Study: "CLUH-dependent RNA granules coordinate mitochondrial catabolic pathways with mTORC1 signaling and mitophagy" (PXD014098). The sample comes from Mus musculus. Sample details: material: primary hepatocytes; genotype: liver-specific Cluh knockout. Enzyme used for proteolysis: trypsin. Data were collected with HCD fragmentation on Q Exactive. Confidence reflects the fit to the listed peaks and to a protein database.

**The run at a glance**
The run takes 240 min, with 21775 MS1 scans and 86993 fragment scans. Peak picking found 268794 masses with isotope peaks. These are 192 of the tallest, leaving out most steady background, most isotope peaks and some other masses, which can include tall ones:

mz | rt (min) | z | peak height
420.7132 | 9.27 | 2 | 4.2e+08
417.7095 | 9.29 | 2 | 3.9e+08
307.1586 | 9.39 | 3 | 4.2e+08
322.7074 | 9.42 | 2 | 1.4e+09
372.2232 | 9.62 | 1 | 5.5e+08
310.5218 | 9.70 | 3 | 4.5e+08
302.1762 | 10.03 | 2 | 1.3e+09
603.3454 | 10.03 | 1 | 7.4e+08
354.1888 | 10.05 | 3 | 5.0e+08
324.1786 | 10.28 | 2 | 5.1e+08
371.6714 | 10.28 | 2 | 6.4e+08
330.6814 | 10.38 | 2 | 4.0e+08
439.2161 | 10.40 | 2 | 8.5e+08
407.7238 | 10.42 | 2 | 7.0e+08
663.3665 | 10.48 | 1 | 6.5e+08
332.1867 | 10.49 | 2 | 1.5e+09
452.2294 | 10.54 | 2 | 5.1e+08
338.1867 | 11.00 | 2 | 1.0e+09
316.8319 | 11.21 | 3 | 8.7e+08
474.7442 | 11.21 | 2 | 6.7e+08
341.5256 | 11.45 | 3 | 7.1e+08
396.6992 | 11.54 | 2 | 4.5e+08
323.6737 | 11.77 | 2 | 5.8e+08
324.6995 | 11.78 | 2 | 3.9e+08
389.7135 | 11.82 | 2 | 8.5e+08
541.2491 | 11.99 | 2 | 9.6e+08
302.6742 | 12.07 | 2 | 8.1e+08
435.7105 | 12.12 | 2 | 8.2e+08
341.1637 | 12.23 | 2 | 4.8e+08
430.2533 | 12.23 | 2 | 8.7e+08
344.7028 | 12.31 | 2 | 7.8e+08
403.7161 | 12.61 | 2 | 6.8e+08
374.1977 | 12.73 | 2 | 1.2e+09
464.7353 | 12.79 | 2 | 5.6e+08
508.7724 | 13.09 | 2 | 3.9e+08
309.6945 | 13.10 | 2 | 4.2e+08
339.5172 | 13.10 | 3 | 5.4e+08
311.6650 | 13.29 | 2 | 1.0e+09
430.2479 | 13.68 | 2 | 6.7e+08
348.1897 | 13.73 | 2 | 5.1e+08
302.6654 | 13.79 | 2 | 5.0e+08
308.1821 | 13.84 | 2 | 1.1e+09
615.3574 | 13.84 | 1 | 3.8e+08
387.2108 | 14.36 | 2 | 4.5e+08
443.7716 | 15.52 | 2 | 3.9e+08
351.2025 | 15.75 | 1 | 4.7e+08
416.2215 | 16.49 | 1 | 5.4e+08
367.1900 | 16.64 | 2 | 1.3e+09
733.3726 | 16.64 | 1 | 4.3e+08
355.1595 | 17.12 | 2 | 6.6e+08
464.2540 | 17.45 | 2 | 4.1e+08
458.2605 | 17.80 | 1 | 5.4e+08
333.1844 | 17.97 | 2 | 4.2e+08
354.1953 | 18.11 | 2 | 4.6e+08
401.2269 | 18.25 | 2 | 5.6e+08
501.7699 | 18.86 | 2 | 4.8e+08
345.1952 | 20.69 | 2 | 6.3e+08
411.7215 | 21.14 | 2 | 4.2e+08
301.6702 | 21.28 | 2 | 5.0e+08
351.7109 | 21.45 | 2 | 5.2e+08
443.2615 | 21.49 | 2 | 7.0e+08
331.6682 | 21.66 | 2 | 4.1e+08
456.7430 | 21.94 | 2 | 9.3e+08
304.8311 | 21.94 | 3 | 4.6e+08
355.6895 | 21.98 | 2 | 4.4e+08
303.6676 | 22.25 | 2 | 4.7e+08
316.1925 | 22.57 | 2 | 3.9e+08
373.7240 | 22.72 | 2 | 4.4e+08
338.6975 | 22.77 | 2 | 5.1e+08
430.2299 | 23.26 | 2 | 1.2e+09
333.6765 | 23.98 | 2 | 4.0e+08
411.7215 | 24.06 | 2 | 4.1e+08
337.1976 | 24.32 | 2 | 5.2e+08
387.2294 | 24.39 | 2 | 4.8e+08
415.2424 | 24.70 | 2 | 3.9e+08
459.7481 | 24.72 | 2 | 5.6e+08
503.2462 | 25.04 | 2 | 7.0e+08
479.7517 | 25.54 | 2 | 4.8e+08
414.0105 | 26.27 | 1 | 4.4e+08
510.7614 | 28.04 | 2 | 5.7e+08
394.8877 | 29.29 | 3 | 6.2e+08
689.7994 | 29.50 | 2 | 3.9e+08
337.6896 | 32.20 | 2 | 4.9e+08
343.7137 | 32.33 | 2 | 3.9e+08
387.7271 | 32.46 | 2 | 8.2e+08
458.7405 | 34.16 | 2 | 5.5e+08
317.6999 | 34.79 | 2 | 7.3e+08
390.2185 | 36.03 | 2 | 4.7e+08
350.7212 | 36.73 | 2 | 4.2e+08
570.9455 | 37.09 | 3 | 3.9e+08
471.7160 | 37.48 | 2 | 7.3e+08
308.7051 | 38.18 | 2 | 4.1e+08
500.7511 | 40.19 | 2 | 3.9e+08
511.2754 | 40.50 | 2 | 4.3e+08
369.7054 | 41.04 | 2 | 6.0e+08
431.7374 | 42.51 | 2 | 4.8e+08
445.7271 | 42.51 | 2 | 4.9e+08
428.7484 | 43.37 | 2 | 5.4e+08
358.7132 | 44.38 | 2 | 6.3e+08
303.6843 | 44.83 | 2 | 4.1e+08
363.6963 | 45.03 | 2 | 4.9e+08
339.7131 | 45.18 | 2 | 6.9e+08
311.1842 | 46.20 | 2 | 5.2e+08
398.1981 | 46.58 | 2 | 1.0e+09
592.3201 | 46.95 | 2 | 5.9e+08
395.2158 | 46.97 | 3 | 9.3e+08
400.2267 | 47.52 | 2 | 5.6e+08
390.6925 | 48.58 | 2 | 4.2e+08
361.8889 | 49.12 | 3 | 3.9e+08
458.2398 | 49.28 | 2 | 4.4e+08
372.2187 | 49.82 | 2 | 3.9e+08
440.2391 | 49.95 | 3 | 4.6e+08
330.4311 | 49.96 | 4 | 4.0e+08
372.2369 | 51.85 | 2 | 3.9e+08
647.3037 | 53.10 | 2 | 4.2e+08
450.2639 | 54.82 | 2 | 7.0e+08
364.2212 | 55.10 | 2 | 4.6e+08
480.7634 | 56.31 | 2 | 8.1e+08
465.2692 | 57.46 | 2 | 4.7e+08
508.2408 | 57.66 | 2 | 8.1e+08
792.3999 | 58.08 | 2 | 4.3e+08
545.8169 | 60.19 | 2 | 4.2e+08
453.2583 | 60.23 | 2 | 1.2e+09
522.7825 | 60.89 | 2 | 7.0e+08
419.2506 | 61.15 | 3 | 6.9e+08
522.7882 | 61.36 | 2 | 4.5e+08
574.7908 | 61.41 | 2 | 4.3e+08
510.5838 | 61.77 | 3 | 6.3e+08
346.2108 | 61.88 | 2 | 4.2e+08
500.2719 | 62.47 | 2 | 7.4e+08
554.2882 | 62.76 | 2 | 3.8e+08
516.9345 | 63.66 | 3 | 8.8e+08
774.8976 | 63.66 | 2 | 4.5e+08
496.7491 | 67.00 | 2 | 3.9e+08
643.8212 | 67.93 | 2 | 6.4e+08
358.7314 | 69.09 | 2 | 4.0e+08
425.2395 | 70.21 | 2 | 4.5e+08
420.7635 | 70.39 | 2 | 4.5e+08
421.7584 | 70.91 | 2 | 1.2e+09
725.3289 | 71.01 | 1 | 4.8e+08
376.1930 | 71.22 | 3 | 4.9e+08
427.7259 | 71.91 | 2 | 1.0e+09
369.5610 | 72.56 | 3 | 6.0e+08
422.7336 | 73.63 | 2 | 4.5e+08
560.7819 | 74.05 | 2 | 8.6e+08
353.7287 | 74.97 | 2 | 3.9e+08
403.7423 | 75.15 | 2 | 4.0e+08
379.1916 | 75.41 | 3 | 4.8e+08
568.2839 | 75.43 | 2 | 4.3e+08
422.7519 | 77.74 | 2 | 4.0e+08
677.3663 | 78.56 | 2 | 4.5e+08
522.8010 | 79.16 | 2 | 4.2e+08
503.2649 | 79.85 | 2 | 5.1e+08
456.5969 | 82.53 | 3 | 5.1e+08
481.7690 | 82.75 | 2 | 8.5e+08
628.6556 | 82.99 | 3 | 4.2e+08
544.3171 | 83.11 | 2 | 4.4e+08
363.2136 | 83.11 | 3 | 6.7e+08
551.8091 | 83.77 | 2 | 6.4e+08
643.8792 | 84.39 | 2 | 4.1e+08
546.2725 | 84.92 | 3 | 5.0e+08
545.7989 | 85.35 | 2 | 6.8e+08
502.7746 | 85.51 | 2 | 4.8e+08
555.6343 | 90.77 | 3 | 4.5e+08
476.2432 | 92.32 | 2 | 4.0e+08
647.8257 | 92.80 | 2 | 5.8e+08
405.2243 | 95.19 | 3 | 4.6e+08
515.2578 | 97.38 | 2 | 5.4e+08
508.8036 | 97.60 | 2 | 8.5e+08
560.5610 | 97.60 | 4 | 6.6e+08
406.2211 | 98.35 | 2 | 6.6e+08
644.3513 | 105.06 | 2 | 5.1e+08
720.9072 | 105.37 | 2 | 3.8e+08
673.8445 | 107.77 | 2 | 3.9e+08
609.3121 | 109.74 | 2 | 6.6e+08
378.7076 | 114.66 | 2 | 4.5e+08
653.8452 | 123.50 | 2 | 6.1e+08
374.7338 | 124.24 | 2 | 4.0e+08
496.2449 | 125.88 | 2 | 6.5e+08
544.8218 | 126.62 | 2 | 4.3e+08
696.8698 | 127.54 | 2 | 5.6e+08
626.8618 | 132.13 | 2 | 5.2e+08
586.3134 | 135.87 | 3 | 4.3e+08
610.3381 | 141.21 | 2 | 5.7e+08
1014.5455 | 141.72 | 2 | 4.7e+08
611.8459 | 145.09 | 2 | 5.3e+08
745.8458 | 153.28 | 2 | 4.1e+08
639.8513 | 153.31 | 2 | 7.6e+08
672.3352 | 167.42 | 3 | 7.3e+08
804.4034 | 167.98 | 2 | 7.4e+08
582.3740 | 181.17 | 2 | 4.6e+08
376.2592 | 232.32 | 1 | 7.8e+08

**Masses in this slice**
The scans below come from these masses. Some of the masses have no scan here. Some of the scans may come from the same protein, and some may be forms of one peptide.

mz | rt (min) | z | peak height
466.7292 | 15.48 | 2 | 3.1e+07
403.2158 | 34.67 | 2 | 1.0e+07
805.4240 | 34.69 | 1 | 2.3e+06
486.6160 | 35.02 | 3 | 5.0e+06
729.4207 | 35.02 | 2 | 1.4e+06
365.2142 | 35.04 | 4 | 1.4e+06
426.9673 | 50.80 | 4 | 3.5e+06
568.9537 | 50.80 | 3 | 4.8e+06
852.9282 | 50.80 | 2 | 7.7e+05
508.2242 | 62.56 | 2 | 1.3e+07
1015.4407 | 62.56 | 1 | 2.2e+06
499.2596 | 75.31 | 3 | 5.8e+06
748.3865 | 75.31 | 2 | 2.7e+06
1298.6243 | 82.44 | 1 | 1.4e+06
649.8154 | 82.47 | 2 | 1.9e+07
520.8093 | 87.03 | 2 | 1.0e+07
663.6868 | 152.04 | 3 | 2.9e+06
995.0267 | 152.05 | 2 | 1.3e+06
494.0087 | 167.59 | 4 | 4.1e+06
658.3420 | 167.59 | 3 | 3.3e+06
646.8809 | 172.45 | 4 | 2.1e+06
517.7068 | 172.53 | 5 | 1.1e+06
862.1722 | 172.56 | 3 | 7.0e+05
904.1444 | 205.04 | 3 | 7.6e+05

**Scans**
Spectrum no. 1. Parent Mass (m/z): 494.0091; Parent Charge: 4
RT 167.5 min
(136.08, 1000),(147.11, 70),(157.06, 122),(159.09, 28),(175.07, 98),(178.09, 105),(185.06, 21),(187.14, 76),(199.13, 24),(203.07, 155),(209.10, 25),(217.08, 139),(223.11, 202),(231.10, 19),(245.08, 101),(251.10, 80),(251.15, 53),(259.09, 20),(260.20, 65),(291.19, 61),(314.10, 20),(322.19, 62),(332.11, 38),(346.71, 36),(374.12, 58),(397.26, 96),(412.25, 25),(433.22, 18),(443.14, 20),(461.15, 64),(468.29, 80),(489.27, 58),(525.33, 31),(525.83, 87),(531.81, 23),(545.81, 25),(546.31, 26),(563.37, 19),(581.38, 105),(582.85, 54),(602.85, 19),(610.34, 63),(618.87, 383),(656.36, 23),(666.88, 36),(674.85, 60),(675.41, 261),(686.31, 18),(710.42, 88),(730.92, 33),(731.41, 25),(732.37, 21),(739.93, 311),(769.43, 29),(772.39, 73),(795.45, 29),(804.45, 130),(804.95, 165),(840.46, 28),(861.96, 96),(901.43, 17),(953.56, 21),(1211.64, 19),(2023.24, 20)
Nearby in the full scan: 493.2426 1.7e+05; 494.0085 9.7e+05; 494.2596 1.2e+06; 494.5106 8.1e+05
Best hit: YSDEEIWRALELAHLK [confident]
Annotated peaks: 136.08 = imm. Y; 147.11 = y1; 159.09 = imm. W; 175.07 = int(SD-28); 185.06 = int(SD-18); 199.13 = y3^2; 203.07 = int(SD); 209.10 = int(AH); 217.08 = int(DE-28); 223.11 = a2; 231.10 = int(EE-28); 245.08 = int(DE); 251.10 = b2; 251.15 = int(HL); 259.09 = int(EE); 260.20 = y2; 291.19 = y5^2; 314.10 = int(SDE-18); 322.19 = int(LAH); 332.11 = int(SDE); 346.71 = y6-18^2; 374.12 = int(DEE); 397.26 = y3; 461.15 = int(SDEE); 468.29 = y4; 525.83 = y9^2; 581.38 = y5; 618.87 = y10^2; 675.41 = y11^2; 710.42 = y6; 730.92 = y12-18^2; 731.41 = y12-17^2; 739.93 = y12^2; 795.45 = y13-18^2; 804.45 = y13^2; 804.95 = y13^2 13C; 861.96 = y14^2

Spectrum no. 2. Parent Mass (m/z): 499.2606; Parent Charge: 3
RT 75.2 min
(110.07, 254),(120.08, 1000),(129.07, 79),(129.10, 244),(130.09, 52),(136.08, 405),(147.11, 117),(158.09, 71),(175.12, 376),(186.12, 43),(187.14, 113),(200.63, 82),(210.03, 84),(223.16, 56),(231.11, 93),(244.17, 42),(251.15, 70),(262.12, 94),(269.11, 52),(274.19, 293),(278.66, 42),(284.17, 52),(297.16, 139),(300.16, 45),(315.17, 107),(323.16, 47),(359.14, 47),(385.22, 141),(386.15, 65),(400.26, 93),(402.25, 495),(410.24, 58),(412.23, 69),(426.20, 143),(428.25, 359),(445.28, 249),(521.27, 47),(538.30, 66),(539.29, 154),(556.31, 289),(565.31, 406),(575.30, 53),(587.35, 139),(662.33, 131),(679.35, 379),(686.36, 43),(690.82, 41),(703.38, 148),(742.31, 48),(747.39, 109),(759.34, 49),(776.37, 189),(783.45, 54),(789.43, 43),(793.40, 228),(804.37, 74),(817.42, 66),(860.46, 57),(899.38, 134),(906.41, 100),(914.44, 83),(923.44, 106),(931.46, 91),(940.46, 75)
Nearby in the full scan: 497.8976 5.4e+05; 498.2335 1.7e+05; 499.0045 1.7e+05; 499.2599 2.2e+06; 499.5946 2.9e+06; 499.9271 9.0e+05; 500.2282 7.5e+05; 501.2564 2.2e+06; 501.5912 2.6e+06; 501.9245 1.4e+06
Best hit: KGEIQFNNYQVR [confident]
Annotated peaks: 120.08 = imm. F; 136.08 = imm. Y; 158.09 = y1-17; 175.12 = y1; 186.12 = b2; 262.12 = int(FN); 274.19 = y2; 278.66 = b5^2; 297.16 = b3-18; 300.16 = int(GEI); 315.17 = b3; 385.22 = y3-17; 400.26 = a4; 402.25 = y3; 410.24 = b4-18; 428.25 = b4; 538.30 = b5-18; 539.29 = b5-17; 556.31 = b5; 565.31 = y4; 662.33 = y5-17; 679.35 = y5; 686.36 = b6-17; 703.38 = b6; 776.37 = y6-17; 789.43 = a7; 793.40 = y6; 817.42 = b7; 914.44 = b8-17; 923.44 = y7-17; 931.46 = b8; 940.46 = y7

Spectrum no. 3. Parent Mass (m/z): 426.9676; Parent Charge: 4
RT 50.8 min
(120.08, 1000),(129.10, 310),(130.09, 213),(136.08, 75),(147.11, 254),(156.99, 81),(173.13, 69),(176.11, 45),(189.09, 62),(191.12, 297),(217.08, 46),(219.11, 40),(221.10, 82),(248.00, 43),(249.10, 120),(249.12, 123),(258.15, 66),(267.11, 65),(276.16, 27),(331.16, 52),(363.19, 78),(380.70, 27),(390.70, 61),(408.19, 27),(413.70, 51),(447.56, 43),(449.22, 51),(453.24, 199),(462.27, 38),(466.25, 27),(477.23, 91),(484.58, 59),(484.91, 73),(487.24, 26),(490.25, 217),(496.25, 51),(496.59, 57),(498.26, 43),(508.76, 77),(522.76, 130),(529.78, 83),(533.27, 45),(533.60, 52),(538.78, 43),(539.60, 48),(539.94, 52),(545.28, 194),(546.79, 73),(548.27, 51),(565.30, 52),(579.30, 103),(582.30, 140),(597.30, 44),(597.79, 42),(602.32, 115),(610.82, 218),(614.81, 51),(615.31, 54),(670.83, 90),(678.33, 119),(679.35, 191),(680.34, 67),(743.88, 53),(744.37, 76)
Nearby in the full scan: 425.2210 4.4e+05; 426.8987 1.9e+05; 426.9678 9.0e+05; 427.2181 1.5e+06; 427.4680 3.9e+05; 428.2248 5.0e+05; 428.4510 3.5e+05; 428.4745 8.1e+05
Best hit: AFEHQQRFLANSEK [confident]
Annotated peaks: 120.08 = imm. F; 129.10 = y1-18; 130.09 = y1-17; 147.11 = y1; 189.09 = int(SE-28); 191.12 = a2; 217.08 = int(SE); 219.11 = b2; 249.10 = int(EH-18); 258.15 = y2-18; 267.11 = int(EH); 276.16 = y2; 363.19 = y3; 449.22 = b7^2; 453.24 = y11^3; 477.23 = y4; 496.25 = y12^3; 496.59 = y12^3 13C; 522.76 = b8^2; 545.28 = y13^3; 546.79 = y9^2; 548.27 = y5; 579.30 = b9^2; 602.32 = y10-17^2; 610.82 = y10^2; 614.81 = b10^2; 670.83 = y11-17^2; 679.35 = y11^2; 743.88 = y12^2; 744.37 = y12^2 13C

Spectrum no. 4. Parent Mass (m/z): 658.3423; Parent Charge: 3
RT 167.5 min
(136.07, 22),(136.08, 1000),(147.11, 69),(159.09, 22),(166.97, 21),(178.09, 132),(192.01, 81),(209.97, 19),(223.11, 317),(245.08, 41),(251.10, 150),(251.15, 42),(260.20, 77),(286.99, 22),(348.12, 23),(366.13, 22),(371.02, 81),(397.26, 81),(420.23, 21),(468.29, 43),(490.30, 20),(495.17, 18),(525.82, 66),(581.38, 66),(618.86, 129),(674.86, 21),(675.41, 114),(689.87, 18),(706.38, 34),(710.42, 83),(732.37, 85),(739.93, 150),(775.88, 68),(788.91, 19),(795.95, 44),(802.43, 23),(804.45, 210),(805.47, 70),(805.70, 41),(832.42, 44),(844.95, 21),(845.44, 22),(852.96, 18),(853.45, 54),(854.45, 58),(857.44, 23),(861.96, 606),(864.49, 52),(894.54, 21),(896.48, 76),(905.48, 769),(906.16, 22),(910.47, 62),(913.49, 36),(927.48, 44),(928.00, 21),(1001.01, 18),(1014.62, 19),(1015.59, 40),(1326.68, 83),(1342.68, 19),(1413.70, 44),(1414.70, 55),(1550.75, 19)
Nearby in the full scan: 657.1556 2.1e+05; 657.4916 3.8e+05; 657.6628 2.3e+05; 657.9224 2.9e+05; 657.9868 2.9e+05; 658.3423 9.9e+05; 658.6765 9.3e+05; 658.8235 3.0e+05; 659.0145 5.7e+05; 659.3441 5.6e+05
The same neutral mass as scan 1, at another charge and at about the same time. The peaks in common include that scan's y5, y6, y9^2, y10^2, y11^2, y12^2, y13^2 and y14^2.
Best hit: YSDEEIWRALELAHLK [confident]
Annotated peaks: 136.08 = imm. Y; 147.11 = y1; 159.09 = imm. W; 223.11 = a2; 245.08 = int(DE); 251.10 = b2; 251.15 = int(HL); 260.20 = y2; 348.12 = b3-18; 366.13 = b3; 397.26 = y3; 468.29 = y4; 495.17 = b4; 525.82 = y9^2; 581.38 = y5; 618.86 = y10^2; 675.41 = y11^2; 710.42 = y6; 739.93 = y12^2; 795.95 = y13-17^2; 804.45 = y13^2; 852.96 = y14-18^2; 853.45 = y14-17^2; 861.96 = y14^2; 894.54 = y8; 896.48 = y15-18^2; 905.48 = y15^2

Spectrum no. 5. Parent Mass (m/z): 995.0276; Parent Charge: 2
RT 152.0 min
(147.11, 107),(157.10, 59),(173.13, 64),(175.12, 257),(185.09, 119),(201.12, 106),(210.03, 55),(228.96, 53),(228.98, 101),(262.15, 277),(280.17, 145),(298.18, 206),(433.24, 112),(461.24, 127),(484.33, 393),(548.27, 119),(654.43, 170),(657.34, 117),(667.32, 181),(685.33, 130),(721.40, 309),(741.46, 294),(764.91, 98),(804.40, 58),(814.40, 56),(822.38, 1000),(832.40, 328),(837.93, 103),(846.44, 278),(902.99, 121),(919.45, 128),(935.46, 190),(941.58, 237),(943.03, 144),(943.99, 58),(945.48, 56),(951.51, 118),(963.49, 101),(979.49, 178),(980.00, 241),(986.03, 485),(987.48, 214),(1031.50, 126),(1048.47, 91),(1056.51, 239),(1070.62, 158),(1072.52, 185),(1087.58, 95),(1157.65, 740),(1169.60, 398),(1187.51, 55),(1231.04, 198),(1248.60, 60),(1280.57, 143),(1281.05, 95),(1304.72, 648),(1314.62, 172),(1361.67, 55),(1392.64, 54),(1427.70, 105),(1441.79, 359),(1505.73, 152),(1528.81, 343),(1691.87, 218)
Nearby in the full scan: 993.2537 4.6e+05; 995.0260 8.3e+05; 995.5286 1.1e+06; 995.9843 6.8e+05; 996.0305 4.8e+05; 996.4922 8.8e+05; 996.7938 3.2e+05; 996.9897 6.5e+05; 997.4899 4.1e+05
Best hit: SPIYSHFSETVSGLPVIR [confident]
Annotated peaks: 157.10 = a2; 175.12 = y1; 185.09 = b2; 280.17 = b3-18; 298.18 = b3; 433.24 = a4; 461.24 = b4; 484.33 = y4; 548.27 = b5; 654.43 = y6; 657.34 = a6; 667.32 = b6-18; 685.33 = b6; 721.40 = y13^2; 741.46 = y7; 764.91 = y14^2; 832.40 = b7; 837.93 = y15-17^2; 846.44 = y15^2; 902.99 = y16^2; 941.58 = y9; 951.51 = y17^2; 986.03 = prec-18^2; 1048.47 = b9; 1070.62 = y10; 1157.65 = y11; 1248.60 = b11; 1304.72 = y12; 1392.64 = b13; 1441.79 = y13; 1505.73 = b14; 1528.81 = y14; 1691.87 = y15
Probable co-eluting peptide: SLEAYLNQHLPGFGSDSR (2+, m/z 995.99): 201.12 = b2; 262.15 = y2; 822.38 = y8; 919.45 = b8; 935.46 = y9; 1056.51 = b9; 1072.52 = y10; 1169.60 = b10; 1314.62 = y12; 1427.70 = y13

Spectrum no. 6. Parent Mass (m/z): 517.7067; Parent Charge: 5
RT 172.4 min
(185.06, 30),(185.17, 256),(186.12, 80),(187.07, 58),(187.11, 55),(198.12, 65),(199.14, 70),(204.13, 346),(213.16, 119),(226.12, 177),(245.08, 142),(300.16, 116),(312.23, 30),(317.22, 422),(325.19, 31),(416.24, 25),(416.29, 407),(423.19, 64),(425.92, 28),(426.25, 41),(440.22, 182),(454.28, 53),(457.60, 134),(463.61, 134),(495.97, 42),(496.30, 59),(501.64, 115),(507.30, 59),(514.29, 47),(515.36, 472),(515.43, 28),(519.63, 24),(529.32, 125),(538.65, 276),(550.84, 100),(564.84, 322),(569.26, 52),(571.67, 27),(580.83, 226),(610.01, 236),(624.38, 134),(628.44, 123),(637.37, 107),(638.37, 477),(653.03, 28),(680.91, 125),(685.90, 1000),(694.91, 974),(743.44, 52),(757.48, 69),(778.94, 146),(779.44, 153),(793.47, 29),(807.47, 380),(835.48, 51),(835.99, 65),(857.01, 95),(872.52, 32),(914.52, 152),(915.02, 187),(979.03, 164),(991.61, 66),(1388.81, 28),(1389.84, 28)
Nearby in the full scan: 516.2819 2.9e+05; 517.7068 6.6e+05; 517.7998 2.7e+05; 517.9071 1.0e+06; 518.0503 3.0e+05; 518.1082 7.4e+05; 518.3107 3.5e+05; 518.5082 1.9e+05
Best hit: TRILVTHGIHFLPQVDEIVVLGK [confident]
Annotated peaks: 185.17 = int(LV-28); 186.12 = b3^2; 187.11 = y2-17; 198.12 = int(PQ-28); 199.14 = int(VV); 204.13 = y2; 213.16 = int(LV); 226.12 = int(PQ); 245.08 = int(DE); 312.23 = int(IVV); 317.22 = y3; 325.19 = int(PQV); 416.29 = y4; 425.92 = b11^3; 426.25 = b11^3 13C; 440.22 = int(PQVD); 463.61 = b12^3; 495.97 = b13^3; 496.30 = b13^3 13C; 515.36 = y5; 538.65 = b14^3; 564.84 = b10^2; 569.26 = int(PQVDE); 571.67 = b15^3; 610.01 = b16^3; 628.44 = y6; 638.37 = b11^2; 653.03 = b17^3; 685.90 = b12-18^2; 694.91 = b12^2; 743.44 = b13^2; 757.48 = y7; 807.47 = b14^2; 857.01 = b15^2; 872.52 = y8; 914.52 = b16^2; 915.02 = b16^2 13C; 979.03 = b17^2; 991.61 = b9; 1388.81 = b12

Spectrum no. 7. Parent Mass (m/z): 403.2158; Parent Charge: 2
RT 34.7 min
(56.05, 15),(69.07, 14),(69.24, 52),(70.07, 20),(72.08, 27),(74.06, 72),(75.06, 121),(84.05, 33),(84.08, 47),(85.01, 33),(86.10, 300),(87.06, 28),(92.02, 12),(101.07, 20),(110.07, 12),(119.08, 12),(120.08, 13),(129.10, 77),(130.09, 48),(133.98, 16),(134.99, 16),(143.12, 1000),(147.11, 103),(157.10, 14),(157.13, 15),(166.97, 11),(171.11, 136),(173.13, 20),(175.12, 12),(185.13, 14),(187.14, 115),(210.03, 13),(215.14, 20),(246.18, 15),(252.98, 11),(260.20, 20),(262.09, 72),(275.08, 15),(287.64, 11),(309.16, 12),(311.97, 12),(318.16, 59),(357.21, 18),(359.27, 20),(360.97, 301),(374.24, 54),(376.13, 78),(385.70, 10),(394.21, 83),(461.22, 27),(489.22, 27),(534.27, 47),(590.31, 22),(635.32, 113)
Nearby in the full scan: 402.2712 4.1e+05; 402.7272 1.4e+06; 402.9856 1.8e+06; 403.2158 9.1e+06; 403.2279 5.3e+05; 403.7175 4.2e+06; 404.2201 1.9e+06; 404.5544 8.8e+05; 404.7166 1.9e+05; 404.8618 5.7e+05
Best hit: GITC[+57.0215]NIK [confident]
Annotated peaks: 74.06 = imm. T; 84.08 = imm. K-17; 86.10 = imm. L/I; 87.06 = imm. N; 129.10 = y1-18; 130.09 = y1-17; 143.12 = a2; 147.11 = y1; 171.11 = b2; 187.14 = int(IT-28); 215.14 = int(IT); 260.20 = y2; 262.09 = int(TC[+57.0215]); 275.08 = int(C[+57.0215]N); 309.16 = y5-18^2; 318.16 = y5^2; 357.21 = y3-17; 374.24 = y3; 376.13 = int(TC[+57.0215]N); 394.21 = prec-18^2; 489.22 = int(ITC[+57.0215]N); 534.27 = y4; 635.32 = y5

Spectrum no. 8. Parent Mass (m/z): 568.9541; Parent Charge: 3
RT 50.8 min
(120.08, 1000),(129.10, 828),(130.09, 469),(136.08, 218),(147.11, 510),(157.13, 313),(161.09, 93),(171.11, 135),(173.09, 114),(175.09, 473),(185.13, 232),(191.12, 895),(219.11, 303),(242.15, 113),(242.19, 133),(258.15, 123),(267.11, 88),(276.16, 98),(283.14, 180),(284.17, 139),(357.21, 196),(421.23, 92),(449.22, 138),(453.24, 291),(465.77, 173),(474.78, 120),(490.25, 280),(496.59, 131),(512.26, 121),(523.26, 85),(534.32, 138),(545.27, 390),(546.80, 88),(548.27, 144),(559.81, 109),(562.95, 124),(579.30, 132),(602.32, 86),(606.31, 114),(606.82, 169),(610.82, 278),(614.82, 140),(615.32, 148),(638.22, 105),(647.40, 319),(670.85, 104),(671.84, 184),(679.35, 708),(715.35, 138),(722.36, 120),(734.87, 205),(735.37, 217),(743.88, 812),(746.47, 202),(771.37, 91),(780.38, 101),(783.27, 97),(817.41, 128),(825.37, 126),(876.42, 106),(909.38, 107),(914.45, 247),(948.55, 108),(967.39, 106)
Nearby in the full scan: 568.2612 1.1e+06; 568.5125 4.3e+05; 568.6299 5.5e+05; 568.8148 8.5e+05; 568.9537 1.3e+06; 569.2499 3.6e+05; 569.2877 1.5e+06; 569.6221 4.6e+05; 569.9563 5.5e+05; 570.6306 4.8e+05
Same neutral mass as scan 3, in a different charge state and at about the same time. The peaks in common include scan 3's y2, y5, y9^2, y10^2, y11^2, y11^3, y12^2 and y13^3.
Best hit: AFEHQQRFLANSEK [confident]
Annotated peaks: 120.08 = imm. F; 129.10 = y1-18; 130.09 = y1-17; 147.11 = y1; 157.13 = int(LA-28); 173.09 = y3-18^2; 185.13 = int(LA); 191.12 = a2; 219.11 = b2; 258.15 = y2-18; 267.11 = int(EH); 276.16 = y2; 449.22 = b7^2; 453.24 = y11^3; 545.27 = y13^3; 546.80 = y9^2; 548.27 = y5; 562.95 = prec-18^3; 579.30 = b9^2; 602.32 = y10-17^2; 606.31 = b10-17^2; 610.82 = y10^2; 614.82 = b10^2; 615.32 = b10^2 13C; 670.85 = y11-17^2; 671.84 = b11^2; 679.35 = y11^2; 715.35 = b12^2; 734.87 = y12-18^2; 735.37 = y12-17^2; 743.88 = y12^2; 771.37 = b13-17^2; 817.41 = y13^2

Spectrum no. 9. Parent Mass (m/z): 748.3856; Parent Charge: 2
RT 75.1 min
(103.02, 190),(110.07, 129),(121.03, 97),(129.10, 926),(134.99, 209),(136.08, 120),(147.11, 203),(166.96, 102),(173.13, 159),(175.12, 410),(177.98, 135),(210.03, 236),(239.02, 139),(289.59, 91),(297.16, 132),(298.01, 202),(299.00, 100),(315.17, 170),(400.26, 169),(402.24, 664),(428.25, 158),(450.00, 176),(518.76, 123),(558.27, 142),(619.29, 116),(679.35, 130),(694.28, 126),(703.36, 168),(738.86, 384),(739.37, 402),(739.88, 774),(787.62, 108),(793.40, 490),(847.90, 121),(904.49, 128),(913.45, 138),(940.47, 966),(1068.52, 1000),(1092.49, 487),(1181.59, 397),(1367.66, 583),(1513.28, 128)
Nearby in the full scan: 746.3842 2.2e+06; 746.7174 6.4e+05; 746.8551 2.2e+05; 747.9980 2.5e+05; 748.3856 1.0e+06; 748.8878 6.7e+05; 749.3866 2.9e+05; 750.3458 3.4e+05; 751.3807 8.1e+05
Same neutral mass as scan 2, at another charge and at about the same time. The peaks in common include scan 2's b3, b4, y1, y3, y5, y6 and y7.
Best hit: KGEIQFNNYQVR [confident]
Annotated peaks: 136.08 = imm. Y; 175.12 = y1; 297.16 = b3-18; 315.17 = b3; 400.26 = a4; 402.24 = y3; 428.25 = b4; 679.35 = y5; 739.37 = prec-18^2; 739.88 = prec-17^2; 793.40 = y6; 913.45 = b8-18; 940.47 = y7; 1068.52 = y8; 1181.59 = y9; 1367.66 = y11

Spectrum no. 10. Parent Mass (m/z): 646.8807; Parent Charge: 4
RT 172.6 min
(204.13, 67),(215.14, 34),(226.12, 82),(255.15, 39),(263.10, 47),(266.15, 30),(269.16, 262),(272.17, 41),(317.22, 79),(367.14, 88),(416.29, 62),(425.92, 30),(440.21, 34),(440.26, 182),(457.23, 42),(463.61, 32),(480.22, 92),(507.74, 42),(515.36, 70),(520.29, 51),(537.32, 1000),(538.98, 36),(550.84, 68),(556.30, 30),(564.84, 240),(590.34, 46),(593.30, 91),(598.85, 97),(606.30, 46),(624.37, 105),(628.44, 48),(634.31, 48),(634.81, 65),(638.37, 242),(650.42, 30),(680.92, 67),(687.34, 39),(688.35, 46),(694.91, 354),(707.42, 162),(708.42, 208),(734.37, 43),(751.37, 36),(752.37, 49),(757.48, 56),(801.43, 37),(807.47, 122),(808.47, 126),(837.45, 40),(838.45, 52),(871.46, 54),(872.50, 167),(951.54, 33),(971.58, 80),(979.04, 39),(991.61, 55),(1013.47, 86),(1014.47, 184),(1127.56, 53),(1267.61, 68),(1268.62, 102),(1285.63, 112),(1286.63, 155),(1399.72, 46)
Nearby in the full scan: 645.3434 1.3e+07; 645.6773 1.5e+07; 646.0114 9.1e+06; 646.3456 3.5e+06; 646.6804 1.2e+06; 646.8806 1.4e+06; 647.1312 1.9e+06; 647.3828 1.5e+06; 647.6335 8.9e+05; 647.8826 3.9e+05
The same neutral mass as scan 6, at another charge and at about the same time. Shared peaks include scan 6's b17^2, y2, y3, y4, y5, y6, y7 and y8.
Best hit: TRILVTHGIHFLPQVDEIVVLGK [confident]
Annotated peaks: 204.13 = y2; 317.22 = y3; 416.29 = y4; 425.92 = b11^3; 440.21 = int(PQVD); 457.23 = int(VDEI); 463.61 = b12^3; 515.36 = y5; 564.84 = b10^2; 590.34 = y11-17^2; 598.85 = y11^2; 628.44 = y6; 638.37 = b11^2; 694.91 = b12^2; 757.48 = y7; 807.47 = b14^2; 872.50 = y8; 971.58 = y9; 979.04 = b17^2; 991.61 = b9
Probable co-eluting peptide: DNHLLGTFDLTGIPPAPR (3+, m/z 645.34): 272.17 = y2; 367.14 = b3; 440.26 = y4; 480.22 = b4; 537.32 = y5; 593.30 = b5; 707.42 = y7; 751.37 = b7; 808.47 = y8; 1013.47 = b9

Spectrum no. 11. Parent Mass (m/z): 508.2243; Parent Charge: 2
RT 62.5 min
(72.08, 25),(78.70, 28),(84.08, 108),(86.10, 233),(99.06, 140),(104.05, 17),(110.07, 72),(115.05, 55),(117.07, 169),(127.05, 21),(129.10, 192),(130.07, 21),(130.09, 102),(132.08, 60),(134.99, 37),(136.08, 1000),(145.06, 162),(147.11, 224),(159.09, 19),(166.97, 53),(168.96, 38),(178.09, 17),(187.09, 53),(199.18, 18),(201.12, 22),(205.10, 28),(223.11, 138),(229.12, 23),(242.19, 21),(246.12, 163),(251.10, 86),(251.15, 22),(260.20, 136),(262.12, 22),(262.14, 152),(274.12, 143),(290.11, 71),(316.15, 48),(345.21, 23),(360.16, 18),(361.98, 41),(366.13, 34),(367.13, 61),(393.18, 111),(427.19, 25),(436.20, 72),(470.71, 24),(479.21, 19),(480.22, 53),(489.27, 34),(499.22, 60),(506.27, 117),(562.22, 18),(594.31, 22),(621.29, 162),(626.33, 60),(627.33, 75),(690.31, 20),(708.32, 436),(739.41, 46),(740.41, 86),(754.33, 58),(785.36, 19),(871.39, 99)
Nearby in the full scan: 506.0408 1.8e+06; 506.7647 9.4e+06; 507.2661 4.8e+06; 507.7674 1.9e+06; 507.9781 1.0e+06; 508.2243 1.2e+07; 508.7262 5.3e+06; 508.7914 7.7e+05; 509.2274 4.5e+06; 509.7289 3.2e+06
Best hit: GSYSDLMDK [confident]
Annotated peaks: 84.08 = imm. K-17; 86.10 = imm. L/I; 104.05 = imm. M; 117.07 = a2; 127.05 = b2-18; 129.10 = y1-18; 130.09 = y1-17; 136.08 = imm. Y; 145.06 = b2; 147.11 = y1; 201.12 = int(DL-28); 223.11 = int(SY-28); 229.12 = int(DL); 251.10 = int(SY); 262.14 = y2; 290.11 = b3-18; 316.15 = int(SDL); 360.16 = int(DLM); 366.13 = int(YSD); 393.18 = y3; 427.19 = y7-18^2; 436.20 = y7^2; 470.71 = y8-18^2; 479.21 = int(YSDL); 499.22 = prec-18^2; 506.27 = y4; 621.29 = y5; 690.31 = y6-18; 708.32 = y6; 871.39 = y7

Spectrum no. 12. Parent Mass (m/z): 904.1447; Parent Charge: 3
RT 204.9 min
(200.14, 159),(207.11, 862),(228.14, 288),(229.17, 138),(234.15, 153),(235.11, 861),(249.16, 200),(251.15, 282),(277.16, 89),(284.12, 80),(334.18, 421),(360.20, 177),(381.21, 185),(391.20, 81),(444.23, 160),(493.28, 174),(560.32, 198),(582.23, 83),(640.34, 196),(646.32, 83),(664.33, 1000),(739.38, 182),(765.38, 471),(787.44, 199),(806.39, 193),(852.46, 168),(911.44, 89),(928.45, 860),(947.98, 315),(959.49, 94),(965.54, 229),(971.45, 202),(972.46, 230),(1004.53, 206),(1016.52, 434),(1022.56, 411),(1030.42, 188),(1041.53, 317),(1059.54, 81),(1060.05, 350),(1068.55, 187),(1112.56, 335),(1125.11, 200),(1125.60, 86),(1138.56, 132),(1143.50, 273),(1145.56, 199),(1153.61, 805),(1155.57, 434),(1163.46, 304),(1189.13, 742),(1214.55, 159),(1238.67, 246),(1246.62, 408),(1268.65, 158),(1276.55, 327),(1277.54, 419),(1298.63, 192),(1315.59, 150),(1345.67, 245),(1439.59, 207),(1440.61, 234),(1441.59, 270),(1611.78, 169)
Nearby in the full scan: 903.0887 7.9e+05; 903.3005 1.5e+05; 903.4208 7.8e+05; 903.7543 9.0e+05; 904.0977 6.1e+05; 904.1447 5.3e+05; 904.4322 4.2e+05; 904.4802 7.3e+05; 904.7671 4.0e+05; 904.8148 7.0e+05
Best hit: SFVAGLQLGLLHEVTEGGDNLSIGQR [confident]
Annotated peaks: 200.14 = int(NL-28); 207.11 = a2; 228.14 = int(NL); 235.11 = b2; 251.15 = int(LH); 334.18 = b3; 360.20 = y3; 444.23 = b5-18; 493.28 = int(LLHE); 560.32 = y5; 664.33 = y13-18^2; 787.44 = y7; 806.39 = y15^2; 947.98 = y18^2; 959.49 = y9; 1004.53 = y19^2; 1016.52 = y10; 1059.54 = y20-18^2; 1060.05 = y20-17^2; 1068.55 = y20^2; 1125.11 = y21^2; 1145.56 = y11; 1153.61 = y22^2; 1189.13 = y23^2; 1238.67 = y24^2; 1246.62 = y12; 1268.65 = b25^2; 1345.67 = y13; 1611.78 = y15

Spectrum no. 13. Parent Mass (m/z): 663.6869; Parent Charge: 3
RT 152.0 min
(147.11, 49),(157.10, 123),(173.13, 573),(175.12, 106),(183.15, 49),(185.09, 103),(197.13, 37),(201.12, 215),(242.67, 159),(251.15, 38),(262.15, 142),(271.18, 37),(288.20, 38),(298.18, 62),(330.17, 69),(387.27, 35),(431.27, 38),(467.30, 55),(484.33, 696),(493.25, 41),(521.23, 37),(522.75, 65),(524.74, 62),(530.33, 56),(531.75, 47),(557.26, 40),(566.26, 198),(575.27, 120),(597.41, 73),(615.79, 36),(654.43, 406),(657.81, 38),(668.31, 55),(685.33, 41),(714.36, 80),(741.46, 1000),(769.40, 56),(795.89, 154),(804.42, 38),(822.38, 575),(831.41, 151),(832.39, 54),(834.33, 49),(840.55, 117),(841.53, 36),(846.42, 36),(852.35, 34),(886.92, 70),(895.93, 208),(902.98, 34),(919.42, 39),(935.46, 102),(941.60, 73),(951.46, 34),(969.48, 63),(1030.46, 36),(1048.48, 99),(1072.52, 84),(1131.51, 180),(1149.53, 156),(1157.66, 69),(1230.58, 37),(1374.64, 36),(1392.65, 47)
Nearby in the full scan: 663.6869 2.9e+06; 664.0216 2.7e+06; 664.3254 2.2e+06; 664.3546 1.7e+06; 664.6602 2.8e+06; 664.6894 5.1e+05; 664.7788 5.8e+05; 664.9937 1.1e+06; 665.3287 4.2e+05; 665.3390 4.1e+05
Same neutral mass as scan 5, in a different charge state and at about the same time. Recurring here: that scan's b9, b13, y1, y4, y6, y7, y11 and y16^2.
Best hit: SPIYSHFSETVSGLPVIR [confident]
Annotated peaks: 157.10 = a2; 175.12 = y1; 185.09 = b2; 197.13 = int(PV); 242.67 = y4^2; 271.18 = y2-17; 288.20 = y2; 298.18 = b3; 387.27 = y3; 467.30 = y4-17; 484.33 = y4; 524.74 = b9^2; 566.26 = b10-18^2; 575.27 = b10^2; 597.41 = y5; 615.79 = b11-18^2; 654.43 = y6; 668.31 = b12^2; 685.33 = b6; 741.46 = y7; 832.39 = b7; 902.98 = y16^2; 919.42 = b8; 1030.46 = b9-18; 1048.48 = b9; 1131.51 = b10-18; 1149.53 = b10; 1157.66 = y11; 1230.58 = b11-18; 1374.64 = b13-18; 1392.65 = b13
Probable co-eluting peptide: SLEAYLNQHLPGFGSDSR (3+, m/z 664.33): 201.12 = b2; 262.15 = y2; 330.17 = b3; 521.23 = y5; 822.38 = y8; 935.46 = y9; 1072.52 = y10

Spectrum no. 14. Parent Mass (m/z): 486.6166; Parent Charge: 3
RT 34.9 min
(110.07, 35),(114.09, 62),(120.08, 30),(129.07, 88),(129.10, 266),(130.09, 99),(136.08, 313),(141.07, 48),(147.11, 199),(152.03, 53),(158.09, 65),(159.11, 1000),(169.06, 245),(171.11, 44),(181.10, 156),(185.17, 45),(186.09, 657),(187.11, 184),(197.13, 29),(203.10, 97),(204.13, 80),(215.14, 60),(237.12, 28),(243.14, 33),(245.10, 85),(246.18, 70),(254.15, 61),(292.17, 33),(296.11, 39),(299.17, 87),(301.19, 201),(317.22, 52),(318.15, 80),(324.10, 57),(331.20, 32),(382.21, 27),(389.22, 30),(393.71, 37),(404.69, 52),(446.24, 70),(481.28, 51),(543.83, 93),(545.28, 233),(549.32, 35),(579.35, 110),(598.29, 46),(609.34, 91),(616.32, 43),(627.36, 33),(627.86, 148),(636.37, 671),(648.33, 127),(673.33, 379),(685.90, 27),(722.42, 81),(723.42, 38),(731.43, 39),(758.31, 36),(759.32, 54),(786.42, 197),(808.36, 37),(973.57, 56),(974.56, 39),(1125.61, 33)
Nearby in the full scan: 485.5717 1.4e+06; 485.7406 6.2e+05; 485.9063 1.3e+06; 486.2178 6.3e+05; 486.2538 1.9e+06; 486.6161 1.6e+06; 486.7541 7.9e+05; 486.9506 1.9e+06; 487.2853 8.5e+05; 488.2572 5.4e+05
Best hit: SVNALNKKEEVVK [confident]
Annotated peaks: 129.10 = y1-18; 130.09 = y1-17; 147.11 = y1; 159.11 = a2; 187.11 = b2; 246.18 = y2; 543.83 = y9^2; 579.35 = y10^2; 627.36 = y11-18^2; 627.86 = y11-17^2; 636.37 = y11^2; 685.90 = y12^2; 731.43 = y6; 973.57 = y8
Probable co-eluting peptide: GQIGAPM[+15.9949]PGK (2+, m/z 486.25): 186.09 = b2; 204.13 = y2; 299.17 = b3; 301.19 = y3; 545.28 = y5; 616.32 = y6; 673.33 = y7; 786.42 = y8

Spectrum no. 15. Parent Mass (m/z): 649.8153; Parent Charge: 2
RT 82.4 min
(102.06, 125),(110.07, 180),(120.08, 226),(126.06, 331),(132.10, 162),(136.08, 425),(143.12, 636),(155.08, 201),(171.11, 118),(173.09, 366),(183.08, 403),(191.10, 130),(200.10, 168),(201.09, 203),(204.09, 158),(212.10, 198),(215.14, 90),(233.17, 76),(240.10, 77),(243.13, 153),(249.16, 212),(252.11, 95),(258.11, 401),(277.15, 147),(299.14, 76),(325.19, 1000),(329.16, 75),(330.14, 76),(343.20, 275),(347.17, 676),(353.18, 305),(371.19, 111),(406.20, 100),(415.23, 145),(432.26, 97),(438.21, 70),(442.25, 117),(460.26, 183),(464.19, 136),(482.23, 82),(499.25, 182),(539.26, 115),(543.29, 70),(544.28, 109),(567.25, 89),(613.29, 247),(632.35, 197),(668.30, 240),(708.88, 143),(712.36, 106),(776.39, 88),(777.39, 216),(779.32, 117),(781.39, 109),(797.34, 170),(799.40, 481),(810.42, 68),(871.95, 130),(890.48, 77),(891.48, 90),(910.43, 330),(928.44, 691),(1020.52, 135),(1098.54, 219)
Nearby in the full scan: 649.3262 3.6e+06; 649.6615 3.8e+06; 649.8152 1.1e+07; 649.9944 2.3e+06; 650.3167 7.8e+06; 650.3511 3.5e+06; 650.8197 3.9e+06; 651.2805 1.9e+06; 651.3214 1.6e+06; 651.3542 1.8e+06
Best hit: EAGIESVNHTEL [confident]
Annotated peaks: 102.06 = a1; 110.07 = imm. H; 132.10 = y1; 173.09 = a2; 183.08 = b2-18; 201.09 = b2; 240.10 = b3-18; 243.13 = y2-18; 258.11 = b3; 343.20 = a4; 353.18 = b4-18; 371.19 = b4; 438.21 = int(SVNH); 482.23 = b5-18; 499.25 = y4; 613.29 = y5; 712.36 = y6; 781.39 = y7-18; 799.40 = y7; 910.43 = y8-18; 928.44 = y8; 1098.54 = y10

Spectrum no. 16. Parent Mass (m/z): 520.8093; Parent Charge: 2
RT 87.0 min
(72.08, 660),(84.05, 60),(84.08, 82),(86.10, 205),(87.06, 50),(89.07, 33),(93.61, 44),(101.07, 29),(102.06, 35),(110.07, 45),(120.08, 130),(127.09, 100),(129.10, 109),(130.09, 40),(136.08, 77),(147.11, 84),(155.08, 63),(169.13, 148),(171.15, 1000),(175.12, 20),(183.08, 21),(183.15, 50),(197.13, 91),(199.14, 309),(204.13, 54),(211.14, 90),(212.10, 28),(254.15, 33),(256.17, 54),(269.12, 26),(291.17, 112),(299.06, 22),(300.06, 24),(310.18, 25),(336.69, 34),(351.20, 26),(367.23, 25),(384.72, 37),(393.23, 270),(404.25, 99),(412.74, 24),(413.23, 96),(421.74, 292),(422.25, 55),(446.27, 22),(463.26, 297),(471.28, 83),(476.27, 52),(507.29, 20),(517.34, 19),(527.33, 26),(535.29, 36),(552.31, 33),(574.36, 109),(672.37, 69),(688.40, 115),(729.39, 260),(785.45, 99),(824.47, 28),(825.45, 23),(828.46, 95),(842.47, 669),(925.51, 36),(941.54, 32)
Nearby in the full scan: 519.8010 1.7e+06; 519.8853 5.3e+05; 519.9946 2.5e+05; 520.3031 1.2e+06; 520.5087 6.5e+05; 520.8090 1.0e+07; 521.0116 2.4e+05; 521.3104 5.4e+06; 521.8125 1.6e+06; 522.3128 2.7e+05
Best hit: VVGPNGLLSGK [confident]
Annotated peaks: 72.08 = imm. V; 84.08 = imm. K-17; 86.10 = imm. L/I; 87.06 = imm. N; 127.09 = int(GP-28); 129.10 = y1-18; 130.09 = y1-17; 147.11 = y1; 155.08 = int(GP); 171.15 = a2; 199.14 = b2; 204.13 = y2; 212.10 = int(PN); 254.15 = int(VGP); 256.17 = b3; 269.12 = int(GPN); 291.17 = y3; 384.72 = y8-17^2; 393.23 = y8^2; 404.25 = y4; 412.74 = y9-18^2; 413.23 = y9-17^2; 421.74 = y9^2; 471.28 = y10^2; 517.34 = y5; 574.36 = y6; 688.40 = y7; 785.45 = y8; 824.47 = y9-18; 825.45 = y9-17; 842.47 = y9; 941.54 = y10
Probable co-eluting peptide: IPVGPETLGR (2+, m/z 519.80): 175.12 = y1; 211.14 = b2; 367.23 = b4; 446.27 = y4; 672.37 = y6; 729.39 = y7; 828.46 = y8; 925.51 = y9

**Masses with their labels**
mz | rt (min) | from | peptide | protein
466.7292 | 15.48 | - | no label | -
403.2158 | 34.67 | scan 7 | GITC[+57.0215]NIK | Abcc2
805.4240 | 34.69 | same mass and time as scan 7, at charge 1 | GITC[+57.0215]NIK | Abcc2
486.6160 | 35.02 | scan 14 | SVNALNKKEEVVK | Abcc2
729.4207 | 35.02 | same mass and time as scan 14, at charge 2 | SVNALNKKEEVVK | Abcc2
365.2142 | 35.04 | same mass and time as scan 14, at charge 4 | SVNALNKKEEVVK | Abcc2
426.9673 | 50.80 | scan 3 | AFEHQQRFLANSEK | Abcc2
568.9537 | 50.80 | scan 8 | AFEHQQRFLANSEK | Abcc2
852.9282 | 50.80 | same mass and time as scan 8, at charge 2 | AFEHQQRFLANSEK | Abcc2
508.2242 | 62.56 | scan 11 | GSYSDLMDK | Abcc2
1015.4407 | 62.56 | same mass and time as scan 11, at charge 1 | GSYSDLMDK | Abcc2
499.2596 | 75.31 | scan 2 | KGEIQFNNYQVR | Abcc2
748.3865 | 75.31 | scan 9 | KGEIQFNNYQVR | Abcc2
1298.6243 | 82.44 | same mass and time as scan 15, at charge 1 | EAGIESVNHTEL | Abcc2
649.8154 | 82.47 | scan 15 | EAGIESVNHTEL | Abcc2
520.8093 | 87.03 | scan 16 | VVGPNGLLSGK | Abcc2
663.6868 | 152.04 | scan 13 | SPIYSHFSETVSGLPVIR | Abcc2
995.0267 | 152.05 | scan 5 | SPIYSHFSETVSGLPVIR | Abcc2
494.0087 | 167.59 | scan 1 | YSDEEIWRALELAHLK | Abcc2
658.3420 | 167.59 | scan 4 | YSDEEIWRALELAHLK | Abcc2
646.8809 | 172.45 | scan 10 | TRILVTHGIHFLPQVDEIVVLGK | Abcc2
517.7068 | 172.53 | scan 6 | TRILVTHGIHFLPQVDEIVVLGK | Abcc2
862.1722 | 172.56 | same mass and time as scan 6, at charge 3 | TRILVTHGIHFLPQVDEIVVLGK | Abcc2
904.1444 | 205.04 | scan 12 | SFVAGLQLGLLHEVTEGGDNLSIGQR | Abcc2

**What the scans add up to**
- Scans 1, 2, 3, 4, 5, 6, 7, 8, 9, 10, 11, 12, 13, 14, 15 and 16: 11 peptides of ATP-binding cassette sub-family C member 2 (Abcc2, Q8VI47). These scans cover residues 801-834, 841-849, 933-945, 1155-1186, 1295-1306, 1317-1323, 1399-1440 and 1532-1543 of its 1543 residues.